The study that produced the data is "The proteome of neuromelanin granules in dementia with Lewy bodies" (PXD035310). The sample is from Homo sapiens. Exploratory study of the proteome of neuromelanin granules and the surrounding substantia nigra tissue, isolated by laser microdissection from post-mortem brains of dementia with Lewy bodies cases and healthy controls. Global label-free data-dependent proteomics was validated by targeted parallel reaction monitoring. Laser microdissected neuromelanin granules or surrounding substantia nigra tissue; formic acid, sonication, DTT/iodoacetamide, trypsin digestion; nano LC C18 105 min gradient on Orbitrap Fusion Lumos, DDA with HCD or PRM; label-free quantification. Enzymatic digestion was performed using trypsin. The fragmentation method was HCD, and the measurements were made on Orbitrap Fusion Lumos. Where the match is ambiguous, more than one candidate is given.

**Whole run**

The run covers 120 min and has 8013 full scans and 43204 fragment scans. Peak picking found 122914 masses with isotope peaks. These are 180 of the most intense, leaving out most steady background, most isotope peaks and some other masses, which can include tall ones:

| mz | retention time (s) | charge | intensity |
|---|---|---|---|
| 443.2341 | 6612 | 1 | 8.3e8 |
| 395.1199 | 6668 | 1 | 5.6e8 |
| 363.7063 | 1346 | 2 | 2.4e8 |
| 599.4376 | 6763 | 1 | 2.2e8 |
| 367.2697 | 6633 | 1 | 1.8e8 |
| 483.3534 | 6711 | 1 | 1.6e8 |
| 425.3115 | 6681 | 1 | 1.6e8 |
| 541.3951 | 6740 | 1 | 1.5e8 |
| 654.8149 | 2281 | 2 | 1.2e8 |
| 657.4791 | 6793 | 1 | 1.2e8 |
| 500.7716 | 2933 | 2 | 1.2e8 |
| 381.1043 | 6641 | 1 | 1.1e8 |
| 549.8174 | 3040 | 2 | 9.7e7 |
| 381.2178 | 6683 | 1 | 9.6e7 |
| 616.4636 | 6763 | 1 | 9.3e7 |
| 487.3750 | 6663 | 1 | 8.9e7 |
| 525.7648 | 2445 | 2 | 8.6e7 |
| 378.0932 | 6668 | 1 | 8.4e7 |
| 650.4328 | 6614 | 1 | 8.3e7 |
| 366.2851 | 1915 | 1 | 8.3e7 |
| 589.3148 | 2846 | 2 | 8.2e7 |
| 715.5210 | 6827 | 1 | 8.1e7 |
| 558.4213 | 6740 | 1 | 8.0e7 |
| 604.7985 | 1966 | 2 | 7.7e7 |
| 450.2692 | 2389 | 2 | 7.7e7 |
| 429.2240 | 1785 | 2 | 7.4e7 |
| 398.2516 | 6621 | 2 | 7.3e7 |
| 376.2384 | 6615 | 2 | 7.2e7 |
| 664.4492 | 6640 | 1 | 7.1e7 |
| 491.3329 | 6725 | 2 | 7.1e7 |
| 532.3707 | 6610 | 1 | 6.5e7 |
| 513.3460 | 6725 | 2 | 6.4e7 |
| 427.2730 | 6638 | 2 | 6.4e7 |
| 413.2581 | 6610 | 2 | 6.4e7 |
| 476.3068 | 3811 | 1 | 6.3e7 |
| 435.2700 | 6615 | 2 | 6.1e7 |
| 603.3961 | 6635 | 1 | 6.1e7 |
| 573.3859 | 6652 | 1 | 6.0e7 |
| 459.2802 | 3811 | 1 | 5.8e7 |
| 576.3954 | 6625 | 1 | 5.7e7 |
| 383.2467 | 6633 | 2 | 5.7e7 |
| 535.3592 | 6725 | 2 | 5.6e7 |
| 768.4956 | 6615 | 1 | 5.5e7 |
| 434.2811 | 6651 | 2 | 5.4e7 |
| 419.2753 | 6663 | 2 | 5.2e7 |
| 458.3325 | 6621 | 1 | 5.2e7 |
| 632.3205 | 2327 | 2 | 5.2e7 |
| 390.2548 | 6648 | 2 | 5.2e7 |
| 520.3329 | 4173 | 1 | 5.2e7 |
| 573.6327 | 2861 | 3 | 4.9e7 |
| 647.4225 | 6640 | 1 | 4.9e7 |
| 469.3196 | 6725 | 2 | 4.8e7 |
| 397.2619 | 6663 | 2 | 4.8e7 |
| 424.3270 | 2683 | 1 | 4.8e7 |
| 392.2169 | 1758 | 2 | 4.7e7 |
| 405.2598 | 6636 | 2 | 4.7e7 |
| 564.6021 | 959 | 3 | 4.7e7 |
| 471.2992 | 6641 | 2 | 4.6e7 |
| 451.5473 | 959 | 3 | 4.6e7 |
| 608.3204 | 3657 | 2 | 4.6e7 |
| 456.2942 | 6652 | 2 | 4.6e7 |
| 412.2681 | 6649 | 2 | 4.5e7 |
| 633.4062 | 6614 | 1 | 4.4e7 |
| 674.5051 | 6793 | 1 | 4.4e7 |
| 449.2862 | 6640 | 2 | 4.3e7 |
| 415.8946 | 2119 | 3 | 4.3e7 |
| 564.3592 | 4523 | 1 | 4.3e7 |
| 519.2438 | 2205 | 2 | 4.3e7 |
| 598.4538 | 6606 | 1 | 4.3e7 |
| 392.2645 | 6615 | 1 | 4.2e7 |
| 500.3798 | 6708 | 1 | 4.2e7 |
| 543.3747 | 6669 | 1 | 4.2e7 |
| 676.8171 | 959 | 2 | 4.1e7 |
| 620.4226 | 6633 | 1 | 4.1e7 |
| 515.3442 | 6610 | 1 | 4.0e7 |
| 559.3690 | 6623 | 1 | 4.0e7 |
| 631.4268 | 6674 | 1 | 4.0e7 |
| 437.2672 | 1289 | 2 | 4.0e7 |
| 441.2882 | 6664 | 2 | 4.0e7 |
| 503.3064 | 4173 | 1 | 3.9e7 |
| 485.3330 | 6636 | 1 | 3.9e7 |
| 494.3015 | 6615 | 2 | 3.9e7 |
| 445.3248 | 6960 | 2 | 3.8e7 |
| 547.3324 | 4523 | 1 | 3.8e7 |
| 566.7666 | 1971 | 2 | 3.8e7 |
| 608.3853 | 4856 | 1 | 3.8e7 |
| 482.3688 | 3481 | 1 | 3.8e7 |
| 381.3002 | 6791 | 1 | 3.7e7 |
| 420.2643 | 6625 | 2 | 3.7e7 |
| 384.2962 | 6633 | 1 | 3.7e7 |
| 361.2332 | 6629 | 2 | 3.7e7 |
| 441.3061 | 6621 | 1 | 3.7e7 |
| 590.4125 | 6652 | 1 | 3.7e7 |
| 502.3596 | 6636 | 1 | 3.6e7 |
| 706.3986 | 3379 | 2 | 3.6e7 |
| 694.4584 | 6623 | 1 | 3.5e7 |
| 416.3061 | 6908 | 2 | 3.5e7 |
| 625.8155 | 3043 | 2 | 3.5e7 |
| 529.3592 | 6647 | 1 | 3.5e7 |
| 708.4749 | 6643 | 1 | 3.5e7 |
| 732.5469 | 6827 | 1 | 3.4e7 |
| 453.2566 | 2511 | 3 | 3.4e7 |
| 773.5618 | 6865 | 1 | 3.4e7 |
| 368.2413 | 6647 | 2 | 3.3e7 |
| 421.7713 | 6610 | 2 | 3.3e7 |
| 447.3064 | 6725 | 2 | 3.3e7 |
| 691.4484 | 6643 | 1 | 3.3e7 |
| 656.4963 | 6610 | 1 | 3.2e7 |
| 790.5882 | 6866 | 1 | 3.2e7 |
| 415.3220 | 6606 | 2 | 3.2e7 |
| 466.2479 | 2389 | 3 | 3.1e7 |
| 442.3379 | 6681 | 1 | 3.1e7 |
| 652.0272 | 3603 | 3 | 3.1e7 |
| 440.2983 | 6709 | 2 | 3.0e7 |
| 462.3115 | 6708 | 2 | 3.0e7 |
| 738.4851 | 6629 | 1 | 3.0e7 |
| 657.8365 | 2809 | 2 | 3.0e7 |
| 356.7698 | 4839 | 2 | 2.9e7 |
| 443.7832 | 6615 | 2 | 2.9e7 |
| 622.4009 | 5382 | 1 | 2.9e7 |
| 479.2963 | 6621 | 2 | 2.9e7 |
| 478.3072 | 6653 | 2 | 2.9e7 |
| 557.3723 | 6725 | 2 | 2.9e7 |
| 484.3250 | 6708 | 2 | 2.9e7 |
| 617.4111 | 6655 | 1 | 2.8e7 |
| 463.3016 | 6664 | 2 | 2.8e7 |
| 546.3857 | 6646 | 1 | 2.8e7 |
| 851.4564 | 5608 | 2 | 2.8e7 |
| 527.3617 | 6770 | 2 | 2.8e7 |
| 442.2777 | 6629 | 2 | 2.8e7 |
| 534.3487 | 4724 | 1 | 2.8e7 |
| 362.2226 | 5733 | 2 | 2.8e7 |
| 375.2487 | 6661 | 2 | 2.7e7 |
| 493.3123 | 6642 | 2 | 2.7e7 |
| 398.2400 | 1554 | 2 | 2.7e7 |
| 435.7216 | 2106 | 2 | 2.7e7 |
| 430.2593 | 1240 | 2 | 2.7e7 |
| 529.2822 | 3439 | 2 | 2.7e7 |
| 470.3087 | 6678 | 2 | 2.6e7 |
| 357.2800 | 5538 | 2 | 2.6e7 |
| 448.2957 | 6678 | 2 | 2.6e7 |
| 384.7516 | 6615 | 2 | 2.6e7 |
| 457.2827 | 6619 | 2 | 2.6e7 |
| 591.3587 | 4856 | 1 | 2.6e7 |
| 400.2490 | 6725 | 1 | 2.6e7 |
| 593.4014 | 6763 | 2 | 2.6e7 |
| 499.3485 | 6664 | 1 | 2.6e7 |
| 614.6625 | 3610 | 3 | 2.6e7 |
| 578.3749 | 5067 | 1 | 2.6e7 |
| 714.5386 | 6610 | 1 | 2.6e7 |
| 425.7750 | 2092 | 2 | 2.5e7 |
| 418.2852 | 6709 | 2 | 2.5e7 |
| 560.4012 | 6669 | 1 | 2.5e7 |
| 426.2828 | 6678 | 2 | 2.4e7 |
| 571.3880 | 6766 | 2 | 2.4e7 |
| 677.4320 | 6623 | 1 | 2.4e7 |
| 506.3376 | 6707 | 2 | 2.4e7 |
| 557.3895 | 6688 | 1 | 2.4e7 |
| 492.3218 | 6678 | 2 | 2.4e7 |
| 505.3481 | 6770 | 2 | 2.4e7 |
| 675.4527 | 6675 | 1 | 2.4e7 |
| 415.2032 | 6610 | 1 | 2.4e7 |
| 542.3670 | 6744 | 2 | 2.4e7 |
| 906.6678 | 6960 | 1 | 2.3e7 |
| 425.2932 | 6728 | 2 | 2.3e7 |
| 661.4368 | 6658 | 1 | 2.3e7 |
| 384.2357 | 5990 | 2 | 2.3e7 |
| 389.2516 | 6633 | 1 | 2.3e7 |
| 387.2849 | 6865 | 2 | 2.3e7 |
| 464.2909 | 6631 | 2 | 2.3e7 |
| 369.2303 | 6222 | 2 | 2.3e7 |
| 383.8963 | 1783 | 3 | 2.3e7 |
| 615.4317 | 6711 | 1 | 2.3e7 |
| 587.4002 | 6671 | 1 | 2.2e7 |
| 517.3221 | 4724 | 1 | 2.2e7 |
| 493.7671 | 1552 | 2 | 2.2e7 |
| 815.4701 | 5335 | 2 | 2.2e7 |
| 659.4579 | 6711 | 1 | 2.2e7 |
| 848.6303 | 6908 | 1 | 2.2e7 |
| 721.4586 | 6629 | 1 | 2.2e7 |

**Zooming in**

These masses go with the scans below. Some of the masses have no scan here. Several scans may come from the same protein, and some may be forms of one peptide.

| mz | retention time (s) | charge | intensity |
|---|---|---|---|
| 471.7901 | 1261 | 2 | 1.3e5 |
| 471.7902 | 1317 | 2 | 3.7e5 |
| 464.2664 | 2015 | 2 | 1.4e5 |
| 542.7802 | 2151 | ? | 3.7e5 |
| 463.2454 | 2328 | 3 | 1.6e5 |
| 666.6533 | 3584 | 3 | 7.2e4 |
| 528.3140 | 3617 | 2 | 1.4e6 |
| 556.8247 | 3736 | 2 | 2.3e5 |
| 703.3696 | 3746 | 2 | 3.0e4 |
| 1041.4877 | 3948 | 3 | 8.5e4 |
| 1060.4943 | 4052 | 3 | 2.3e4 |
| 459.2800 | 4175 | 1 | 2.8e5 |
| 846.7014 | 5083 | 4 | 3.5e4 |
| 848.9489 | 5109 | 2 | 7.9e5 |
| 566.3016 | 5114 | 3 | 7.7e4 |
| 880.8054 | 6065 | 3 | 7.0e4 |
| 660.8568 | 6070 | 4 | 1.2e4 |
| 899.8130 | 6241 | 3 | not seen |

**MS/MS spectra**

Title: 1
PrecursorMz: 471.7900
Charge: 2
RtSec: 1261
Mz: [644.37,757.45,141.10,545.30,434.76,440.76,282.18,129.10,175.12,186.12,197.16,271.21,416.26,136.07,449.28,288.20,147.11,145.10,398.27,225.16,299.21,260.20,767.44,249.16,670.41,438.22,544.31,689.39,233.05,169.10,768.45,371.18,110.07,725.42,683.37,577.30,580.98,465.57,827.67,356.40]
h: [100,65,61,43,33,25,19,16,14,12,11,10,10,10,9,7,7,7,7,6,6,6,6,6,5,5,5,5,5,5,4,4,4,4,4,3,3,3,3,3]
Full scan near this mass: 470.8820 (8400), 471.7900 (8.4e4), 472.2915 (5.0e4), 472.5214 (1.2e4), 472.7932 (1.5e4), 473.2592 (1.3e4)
Likeliest peptide: [Carbamidomethyl]-KLVEQLR
Probability: 0.75
Not ruled out: K[Carbamidomethyl]LVEQLR (confidence 0.15)
The fragments leave the site open.
From: Guanine nucleotide-binding protein G(I)/G(S)/G(O) subunit gamma-7 (GNG7, O60262)
Annotation (first sequence):
mz,ion
175.12,y1
186.12,b1
271.21,a2
282.18,b2-NH3
288.20,y2
299.21,b2
398.27,b3
416.26,y3
545.30,y4
644.37,y5
757.45,y6
768.45,b6

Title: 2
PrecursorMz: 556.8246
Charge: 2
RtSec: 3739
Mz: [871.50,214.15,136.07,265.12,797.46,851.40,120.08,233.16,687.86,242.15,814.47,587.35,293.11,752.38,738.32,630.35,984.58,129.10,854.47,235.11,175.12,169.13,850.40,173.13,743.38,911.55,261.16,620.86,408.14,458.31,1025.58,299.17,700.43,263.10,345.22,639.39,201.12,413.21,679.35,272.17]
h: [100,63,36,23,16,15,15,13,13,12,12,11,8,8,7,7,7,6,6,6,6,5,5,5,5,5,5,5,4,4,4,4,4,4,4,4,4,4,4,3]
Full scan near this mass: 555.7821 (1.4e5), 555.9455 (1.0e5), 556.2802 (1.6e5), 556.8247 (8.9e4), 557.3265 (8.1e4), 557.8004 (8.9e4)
Likeliest peptide: [Carbamidomethyl]-AIGNIELGIR
Probability: 0.80
Not ruled out: none close
From: Microtubule-associated protein 1B (MAP1B, P46821), if the peptide is right
Annotation:
mz,ion
175.12,y1
214.15,a2
242.15,b2
299.17,b3
345.22,y3
413.21,b4
458.31,y4
587.35,y5
700.43,y6
814.47,y7
854.47,y8-NH3
871.50,y8
984.58,y9

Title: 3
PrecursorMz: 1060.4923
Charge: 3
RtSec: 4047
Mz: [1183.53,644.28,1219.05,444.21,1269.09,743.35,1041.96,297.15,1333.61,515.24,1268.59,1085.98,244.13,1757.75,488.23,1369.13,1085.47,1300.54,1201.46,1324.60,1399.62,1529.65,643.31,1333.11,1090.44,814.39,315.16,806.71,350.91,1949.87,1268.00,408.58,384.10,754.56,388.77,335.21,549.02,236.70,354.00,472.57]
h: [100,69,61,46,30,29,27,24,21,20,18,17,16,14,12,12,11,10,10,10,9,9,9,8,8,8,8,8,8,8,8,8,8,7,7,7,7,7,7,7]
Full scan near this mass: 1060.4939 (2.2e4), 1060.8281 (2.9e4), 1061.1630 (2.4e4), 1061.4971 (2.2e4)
Likeliest peptide: [Carbamidomethyl]-VSAEAEVAPVSPEVTQEVVEEHC[Carbamidomethyl]ASPEDK
Probability: 0.75
Not ruled out: none close
From: Microtubule-associated protein 1B (MAP1B, P46821), if the peptide is right
Annotation:
mz,ion
244.13,b2
297.15,b3-H2O
315.16,b3
444.21,b4
488.23,y4
515.24,b5
644.28,b6
743.35,b7
814.39,b8
1041.96,y18²⁺
1085.47,y19²⁺
1085.98,y19²⁺ isotope
1183.53,y21²⁺
1201.46,y10
1219.05,y22²⁺
1268.59,y23²⁺
1269.09,y23²⁺ isotope
1300.54,y11
1324.60,y24-NH3²⁺
1333.11,y24²⁺
1333.61,y24²⁺ isotope
1399.62,y12
1757.75,y15

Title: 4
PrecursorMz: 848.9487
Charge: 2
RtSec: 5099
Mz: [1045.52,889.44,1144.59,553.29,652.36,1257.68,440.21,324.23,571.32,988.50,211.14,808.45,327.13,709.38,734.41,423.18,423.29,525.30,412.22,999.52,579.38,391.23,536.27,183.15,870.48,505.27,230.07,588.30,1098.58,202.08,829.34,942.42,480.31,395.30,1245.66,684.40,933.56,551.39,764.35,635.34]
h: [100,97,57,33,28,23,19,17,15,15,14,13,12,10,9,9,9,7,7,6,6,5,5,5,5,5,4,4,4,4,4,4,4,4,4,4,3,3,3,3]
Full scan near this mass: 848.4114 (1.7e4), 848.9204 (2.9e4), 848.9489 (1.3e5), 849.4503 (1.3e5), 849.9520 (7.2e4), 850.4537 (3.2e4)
Likeliest peptide: NDPLLVGVPASENPFK
Probability: 0.99
Not ruled out: none close
From: Guanine nucleotide-binding protein G(I)/G(S)/G(O) subunit gamma-7 (GNG7, O60262)
Annotation:
mz,ion
183.15,int. PL-CO
202.08,a2
211.14,int. PL
230.07,b2
324.23,int. PLL
327.13,b3
391.23,y3
412.22,a4
423.18,b4-NH3
423.29,int. PLLV
440.21,b4
480.31,int. PLLVG
505.27,y4
525.30,a5
536.27,b5-NH3
553.29,b5
579.38,int. PLLVGV
635.34,b6-NH3
652.36,b6
709.38,b7
734.41,y14²⁺
808.45,b8
889.44,y8
988.50,y9
1045.52,y10
1144.59,y11
1257.68,y12
Apparently also in the isolation window: NSSYFVEWIPNNVK, 2+, precursor 848.92. Ions: y5 571.32, y6 684.40, y7 870.48, y8 999.52, y9 1098.58, y10 1245.66

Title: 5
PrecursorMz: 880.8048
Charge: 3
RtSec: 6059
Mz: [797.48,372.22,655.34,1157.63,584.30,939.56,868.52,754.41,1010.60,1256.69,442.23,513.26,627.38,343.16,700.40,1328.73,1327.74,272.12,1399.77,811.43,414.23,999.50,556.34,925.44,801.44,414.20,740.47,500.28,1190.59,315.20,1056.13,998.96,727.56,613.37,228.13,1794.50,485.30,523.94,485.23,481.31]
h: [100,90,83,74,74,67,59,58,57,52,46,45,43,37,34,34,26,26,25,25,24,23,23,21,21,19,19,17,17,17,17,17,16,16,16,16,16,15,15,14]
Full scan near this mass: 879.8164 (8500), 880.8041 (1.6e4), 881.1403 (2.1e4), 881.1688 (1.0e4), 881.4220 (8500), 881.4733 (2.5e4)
Likeliest peptide: AAEAVAAAVGTGATTAAVM[Oxidation]AAAGIAAIGPAK
Probability: 0.99
Not ruled out: none close
From: Microtubule-associated protein 1B (MAP1B, P46821)
Annotation:
mz,ion
228.13,int. AVG
272.12,b3
315.20,y3
343.16,b4
372.22,y4
414.23,a5
442.23,b5
485.30,y5
513.26,b6
556.34,y6
584.30,b7
627.38,y7
655.34,b8
740.47,y8
754.41,b9
797.48,y9
811.43,b10
868.52,y10
939.56,y11
1010.60,y12
1157.63,y13
1256.69,y14
1327.74,y15
1328.73,y15 isotope

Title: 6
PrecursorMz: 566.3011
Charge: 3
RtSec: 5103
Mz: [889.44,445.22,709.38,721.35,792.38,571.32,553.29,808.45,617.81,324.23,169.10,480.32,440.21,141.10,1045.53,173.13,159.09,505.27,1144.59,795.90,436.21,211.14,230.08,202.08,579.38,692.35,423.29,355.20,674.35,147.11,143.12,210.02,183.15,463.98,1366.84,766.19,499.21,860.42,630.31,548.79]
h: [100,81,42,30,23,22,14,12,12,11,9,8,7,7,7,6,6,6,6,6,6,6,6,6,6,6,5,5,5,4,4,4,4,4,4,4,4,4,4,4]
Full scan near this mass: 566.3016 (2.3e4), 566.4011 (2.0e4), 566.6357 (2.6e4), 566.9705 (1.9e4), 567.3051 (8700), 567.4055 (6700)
The same neutral mass as scan 4, at another charge and at about the same time. Recurring here: scan 4's b4, b5, b7, b8, y4, y8, y10 and y11.
Likeliest peptide: NDPLLVGVPASENPFK
Probability: 0.99
Not ruled out: none close
From: Guanine nucleotide-binding protein G(I)/G(S)/G(O) subunit gamma-7 (GNG7, O60262)
Annotation:
mz,ion
141.10,int. PA-CO
147.11,y1
169.10,int. PA
183.15,int. PL-CO
202.08,a2
211.14,int. PL
230.08,b2
324.23,int. PLL
355.20,int. VPAS
423.29,int. PLLV
436.21,y8-H2O²⁺
440.21,b4
445.22,y8²⁺
480.32,int. PLLVG
499.21,int. PASEN
505.27,y4
553.29,b5
579.38,int. PLLVGV
692.35,b7-NH3
709.38,b7
721.35,y6
792.38,y7
808.45,b8
889.44,y8
1045.53,y10
1144.59,y11

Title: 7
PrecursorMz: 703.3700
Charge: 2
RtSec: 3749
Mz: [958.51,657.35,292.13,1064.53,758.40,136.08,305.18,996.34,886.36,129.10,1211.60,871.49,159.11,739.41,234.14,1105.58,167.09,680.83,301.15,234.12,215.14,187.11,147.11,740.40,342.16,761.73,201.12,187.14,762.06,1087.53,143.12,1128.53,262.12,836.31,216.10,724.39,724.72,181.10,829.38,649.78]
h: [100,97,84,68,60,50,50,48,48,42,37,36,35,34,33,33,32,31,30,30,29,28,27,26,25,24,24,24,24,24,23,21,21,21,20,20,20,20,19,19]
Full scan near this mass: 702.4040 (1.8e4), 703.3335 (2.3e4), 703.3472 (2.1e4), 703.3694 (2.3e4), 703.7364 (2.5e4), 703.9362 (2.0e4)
Likeliest peptide: SVNFSLTPNE[Carbamidomethyl]IK
Probability: 0.70
Not ruled out: none close
From: Microtubule-associated protein 1B (MAP1B, P46821), if the peptide is right
Annotation:
mz,ion
129.10,y1-H2O
147.11,y1
159.11,a2
187.11,b2
301.15,b3
657.35,y5
740.40,y6-H2O
758.40,y6
871.49,y7
958.51,y8
1105.58,y9
1128.53,b10-H2O

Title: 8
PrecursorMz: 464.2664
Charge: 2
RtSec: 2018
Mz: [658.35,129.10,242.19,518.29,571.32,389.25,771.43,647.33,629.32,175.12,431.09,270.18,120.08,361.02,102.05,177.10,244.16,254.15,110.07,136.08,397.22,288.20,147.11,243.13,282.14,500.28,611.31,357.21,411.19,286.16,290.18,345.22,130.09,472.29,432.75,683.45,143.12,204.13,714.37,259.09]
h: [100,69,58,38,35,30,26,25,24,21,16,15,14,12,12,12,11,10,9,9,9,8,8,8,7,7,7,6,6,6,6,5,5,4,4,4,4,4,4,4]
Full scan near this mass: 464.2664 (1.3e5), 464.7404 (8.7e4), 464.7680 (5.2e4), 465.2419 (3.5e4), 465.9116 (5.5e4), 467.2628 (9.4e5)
Likeliest peptide: [Carbamidomethyl]-VLSPEAVR
Probability: 0.85
Not ruled out: none close
From: Glutaminase kidney isoform, mitochondrial (GLS, O94925)
Annotation:
mz,ion
102.05,E immonium
129.10,a1
175.12,y1
242.19,a2
270.18,b2
286.16,y5²⁺
345.22,y3
357.21,b3
571.32,y5
658.35,y6
771.43,y7

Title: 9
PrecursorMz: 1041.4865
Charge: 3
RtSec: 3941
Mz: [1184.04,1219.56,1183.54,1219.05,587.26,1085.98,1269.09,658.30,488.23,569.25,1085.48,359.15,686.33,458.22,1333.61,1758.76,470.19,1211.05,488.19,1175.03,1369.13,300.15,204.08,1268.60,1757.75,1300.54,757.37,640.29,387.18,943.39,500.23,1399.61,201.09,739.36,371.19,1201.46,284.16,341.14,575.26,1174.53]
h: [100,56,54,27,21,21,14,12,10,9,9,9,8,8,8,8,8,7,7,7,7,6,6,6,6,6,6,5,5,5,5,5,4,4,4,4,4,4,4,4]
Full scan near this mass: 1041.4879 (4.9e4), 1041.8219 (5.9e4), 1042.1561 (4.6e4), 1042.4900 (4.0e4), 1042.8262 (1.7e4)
Likeliest peptide: VSAEAEVAPVSPEVTQEVVEEHC[Carbamidomethyl]ASPEDK
Probability: 0.90
Not ruled out: none close
From: Microtubule-associated protein 1B (MAP1B, P46821)
Annotation:
mz,ion
201.09,int. AE
284.16,int. PVS
300.15,int. AEV
341.14,int. TQE-H2O
359.15,int. TQE
371.19,int. AEVA
387.18,b4
458.22,b5
488.23,y4
569.25,b6-H2O
575.26,y5
587.26,b6
686.33,b7
739.36,b8-H2O
757.37,b8
943.39,y8
1085.48,y19²⁺
1085.98,y19²⁺ isotope
1174.53,y21-H2O²⁺
1175.03,y21-NH3²⁺
1183.54,y21²⁺
1184.04,y21²⁺ isotope
1219.05,y22²⁺
1219.56,y22²⁺ isotope
1268.60,y23²⁺
1300.54,y11
1399.61,y12
1757.75,y15
1758.76,y15 isotope

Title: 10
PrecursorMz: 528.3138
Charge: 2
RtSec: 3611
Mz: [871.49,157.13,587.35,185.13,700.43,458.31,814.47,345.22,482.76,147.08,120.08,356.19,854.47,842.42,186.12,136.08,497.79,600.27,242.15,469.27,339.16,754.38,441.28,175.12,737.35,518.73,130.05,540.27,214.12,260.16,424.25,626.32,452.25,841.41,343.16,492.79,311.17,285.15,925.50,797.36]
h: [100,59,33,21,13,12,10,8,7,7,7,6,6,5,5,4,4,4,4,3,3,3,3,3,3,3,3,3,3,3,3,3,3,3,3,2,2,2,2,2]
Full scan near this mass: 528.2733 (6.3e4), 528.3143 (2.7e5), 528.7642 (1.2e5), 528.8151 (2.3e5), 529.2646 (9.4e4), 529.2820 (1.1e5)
Likeliest peptide: AIGNIELGIR
Probability: 0.99
Not ruled out: none close
From: Microtubule-associated protein 1B (MAP1B, P46821)
Annotation:
mz,ion
157.13,a2
175.12,y1
185.13,b2
242.15,b3
285.15,int. IGN
339.16,b4-NH3
345.22,y3
356.19,b4
441.28,y4-NH3
452.25,b5-NH3
458.31,y4
469.27,b5
492.79,y9²⁺
587.35,y5
700.43,y6
814.47,y7
854.47,y8-NH3
871.49,y8

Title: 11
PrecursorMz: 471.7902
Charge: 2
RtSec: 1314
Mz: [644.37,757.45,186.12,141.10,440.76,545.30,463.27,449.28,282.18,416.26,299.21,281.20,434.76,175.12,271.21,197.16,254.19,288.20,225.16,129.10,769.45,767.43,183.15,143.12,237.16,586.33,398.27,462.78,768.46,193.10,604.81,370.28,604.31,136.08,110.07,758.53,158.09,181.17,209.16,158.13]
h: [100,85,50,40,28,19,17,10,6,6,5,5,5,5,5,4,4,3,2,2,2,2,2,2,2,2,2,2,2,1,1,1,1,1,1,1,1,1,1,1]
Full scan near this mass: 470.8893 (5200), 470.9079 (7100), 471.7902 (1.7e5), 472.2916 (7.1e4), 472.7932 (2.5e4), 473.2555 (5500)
Likeliest peptide: [Carbamidomethyl]-KLVEQLR
Probability: 0.60
Not ruled out: K[Carbamidomethyl]LVEQLR (confidence 0.30)
The fragments leave the site open.
From: Guanine nucleotide-binding protein G(I)/G(S)/G(O) subunit gamma-7 (GNG7, O60262)
Annotation (first sequence):
mz,ion
158.09,y1-NH3
158.13,a1
175.12,y1
186.12,b1
271.21,a2
281.20,b2-H2O
282.18,b2-NH3
288.20,y2
299.21,b2
370.28,a3
398.27,b3
416.26,y3
462.78,p-H2O²⁺
463.27,p-NH3²⁺
545.30,y4
644.37,y5
757.45,y6
768.46,b6

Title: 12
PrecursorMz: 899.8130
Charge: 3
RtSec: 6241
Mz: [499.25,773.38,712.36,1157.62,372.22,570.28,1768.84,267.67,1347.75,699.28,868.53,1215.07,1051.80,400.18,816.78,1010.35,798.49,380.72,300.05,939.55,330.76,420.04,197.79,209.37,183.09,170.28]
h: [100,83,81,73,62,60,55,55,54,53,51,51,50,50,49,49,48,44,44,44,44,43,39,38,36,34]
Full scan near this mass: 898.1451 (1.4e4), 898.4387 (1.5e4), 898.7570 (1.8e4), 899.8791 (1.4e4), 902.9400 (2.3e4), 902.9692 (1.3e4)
Likeliest peptide: [Carbamidomethyl]-AAEAVAAAVGTGATTAAVM[Oxidation]AAAGIAAIGPAK
Probability: 0.35
Not ruled out: none close
From: Microtubule-associated protein 1B (MAP1B, P46821), if the peptide is right
Annotation:
mz,ion
372.22,y4
400.18,b4
499.25,b5
570.28,b6
712.36,b8
868.53,y10
939.55,y11
1157.62,y13

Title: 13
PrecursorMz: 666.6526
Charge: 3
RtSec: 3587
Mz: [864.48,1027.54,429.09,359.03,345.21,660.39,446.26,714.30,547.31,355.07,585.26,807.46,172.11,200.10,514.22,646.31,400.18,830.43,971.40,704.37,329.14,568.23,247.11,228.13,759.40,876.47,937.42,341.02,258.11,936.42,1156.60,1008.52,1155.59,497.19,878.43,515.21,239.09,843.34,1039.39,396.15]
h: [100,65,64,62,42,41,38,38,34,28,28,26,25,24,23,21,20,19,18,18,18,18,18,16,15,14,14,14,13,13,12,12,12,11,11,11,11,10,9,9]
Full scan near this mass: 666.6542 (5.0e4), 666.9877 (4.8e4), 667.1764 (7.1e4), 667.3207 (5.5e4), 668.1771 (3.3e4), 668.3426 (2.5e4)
Likeliest peptide: [Carbamidomethyl]-AAEAGGAEEQYGFLTTPTK
Probability: 0.70
Not ruled out: none close
From: Microtubule-associated protein 1B (MAP1B, P46821), if the peptide is right
Annotation:
mz,ion
172.11,a2
200.10,b2
258.11,int. EQ
329.14,b3
345.21,y3
400.18,b4
446.26,y4
514.22,b6
547.31,y5
585.26,b7
660.39,y6
714.30,b8
807.46,y7
843.34,b9
864.48,y8
971.40,b10
1027.54,y9
1155.59,y10
1156.60,y10 isotope

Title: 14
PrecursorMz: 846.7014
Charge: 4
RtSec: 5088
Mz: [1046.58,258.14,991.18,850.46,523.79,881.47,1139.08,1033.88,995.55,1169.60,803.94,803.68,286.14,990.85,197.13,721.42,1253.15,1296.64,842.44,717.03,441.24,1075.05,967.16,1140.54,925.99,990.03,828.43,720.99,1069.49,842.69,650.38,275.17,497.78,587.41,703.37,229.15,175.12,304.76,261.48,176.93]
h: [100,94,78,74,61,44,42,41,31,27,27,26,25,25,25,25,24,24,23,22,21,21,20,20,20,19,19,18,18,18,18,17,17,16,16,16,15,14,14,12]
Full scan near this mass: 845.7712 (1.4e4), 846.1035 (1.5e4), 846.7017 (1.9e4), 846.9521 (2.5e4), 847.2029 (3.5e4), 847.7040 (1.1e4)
Likeliest peptide: [Carbamidomethyl]-DIKPQLELIEDEEKLKETEPVEAYVIQK
Probability: 0.25
Not ruled out: D[Carbamidomethyl]IKPQLELIEDEEKLKETEPVEAYVIQK (confidence 0.05)
The fragments leave the site open.
From: Microtubule-associated protein 1B (MAP1B, P46821), if the peptide is right
Annotation (first sequence):
mz,ion
197.13,int. PV
258.14,a2
275.17,y2
286.14,b2
441.24,b7²⁺
497.78,b8²⁺
523.79,y9²⁺
650.38,y5
721.42,y6
803.68,y27⁴⁺
803.94,y27⁴⁺ isotope
842.44,p-NH3⁴⁺
842.69,p-NH3⁴⁺ isotope
850.46,y7
881.47,b7
925.99,b15²⁺
990.03,b16²⁺
990.85,y25³⁺
991.18,y25³⁺ isotope
1046.58,y9
1139.08,y19²⁺
1169.60,b19²⁺

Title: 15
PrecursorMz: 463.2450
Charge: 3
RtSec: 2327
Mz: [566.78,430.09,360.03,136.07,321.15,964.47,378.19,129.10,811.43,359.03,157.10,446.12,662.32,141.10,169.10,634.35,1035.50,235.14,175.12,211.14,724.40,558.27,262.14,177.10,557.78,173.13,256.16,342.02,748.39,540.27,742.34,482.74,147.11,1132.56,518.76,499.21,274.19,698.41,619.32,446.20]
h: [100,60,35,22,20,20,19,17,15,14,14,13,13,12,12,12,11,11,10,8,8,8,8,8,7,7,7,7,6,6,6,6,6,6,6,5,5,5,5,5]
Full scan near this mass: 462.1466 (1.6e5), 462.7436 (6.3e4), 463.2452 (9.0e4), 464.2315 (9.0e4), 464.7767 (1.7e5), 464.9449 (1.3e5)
Likeliest peptide: VGVPASENPFKDK
Probability: 0.99
Not ruled out: none close
From: Guanine nucleotide-binding protein G(I)/G(S)/G(O) subunit gamma-7 (GNG7, O60262)
Annotation:
mz,ion
129.10,a2
141.10,int. PA-CO
147.11,y1
157.10,b2
169.10,int. PA
256.16,b3
262.14,y2
378.19,y10³⁺
482.74,y8²⁺
499.21,int. PASEN
557.78,y10-H2O²⁺
558.27,y10-NH3²⁺
566.78,y10²⁺
634.35,y5
748.39,y6
964.47,y8
1035.50,y9
1132.56,y10

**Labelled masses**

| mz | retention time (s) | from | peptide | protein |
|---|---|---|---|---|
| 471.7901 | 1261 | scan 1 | [Carbamidomethyl]-KLVEQLR (site uncertain) | GNG7 |
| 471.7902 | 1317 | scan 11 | [Carbamidomethyl]-KLVEQLR (site uncertain) | GNG7 |
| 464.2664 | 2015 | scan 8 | [Carbamidomethyl]-VLSPEAVR | GLS |
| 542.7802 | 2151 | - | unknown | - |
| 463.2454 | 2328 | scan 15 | VGVPASENPFKDK | GNG7 |
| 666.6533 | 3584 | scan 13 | [Carbamidomethyl]-AAEAGGAEEQYGFLTTPTK (uncertain) | MAP1B, if the peptide is right |
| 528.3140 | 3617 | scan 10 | AIGNIELGIR | MAP1B |
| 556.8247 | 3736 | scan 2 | [Carbamidomethyl]-AIGNIELGIR (uncertain) | MAP1B, if the peptide is right |
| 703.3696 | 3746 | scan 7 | SVNFSLTPNE[Carbamidomethyl]IK (uncertain) | MAP1B, if the peptide is right |
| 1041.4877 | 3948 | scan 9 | VSAEAEVAPVSPEVTQEVVEEHC[Carbamidomethyl]ASPEDK | MAP1B |
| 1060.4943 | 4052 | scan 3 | [Carbamidomethyl]-VSAEAEVAPVSPEVTQEVVEEHC[Carbamidomethyl]ASPEDK (uncertain) | MAP1B, if the peptide is right |
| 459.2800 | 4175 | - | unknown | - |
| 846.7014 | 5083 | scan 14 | [Carbamidomethyl]-DIKPQLELIEDEEKLKETEPVEAYVIQK (only a guess) | MAP1B, if the peptide is right |
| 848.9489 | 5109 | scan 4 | NDPLLVGVPASENPFK | GNG7 |
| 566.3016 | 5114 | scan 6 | NDPLLVGVPASENPFK | GNG7 |
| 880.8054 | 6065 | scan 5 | AAEAVAAAVGTGATTAAVM[Oxidation]AAAGIAAIGPAK | MAP1B |
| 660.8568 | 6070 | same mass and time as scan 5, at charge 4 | AAEAVAAAVGTGATTAAVM[Oxidation]AAAGIAAIGPAK | MAP1B |
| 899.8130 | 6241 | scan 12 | [Carbamidomethyl]-AAEAVAAAVGTGATTAAVM[Oxidation]AAAGIAAIGPAK (only a guess) | MAP1B, if the peptide is right |

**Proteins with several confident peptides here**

- Scans 1, 4, 6, 11 and 15: 3 peptides of Guanine nucleotide-binding protein G(I)/G(S)/G(O) subunit gamma-7 (GNG7, O60262). These scans cover residues 12-18 and 45-62 of its 68 residues.
- Scans 5, 9 and 10: 3 peptides of Microtubule-associated protein 1B (MAP1B, P46821). These scans cover residues 55-64, 791-821 and 1288-1316 of its 2468 residues. Scans 2, 3, 7, 12, 13 and 14 may belong here too.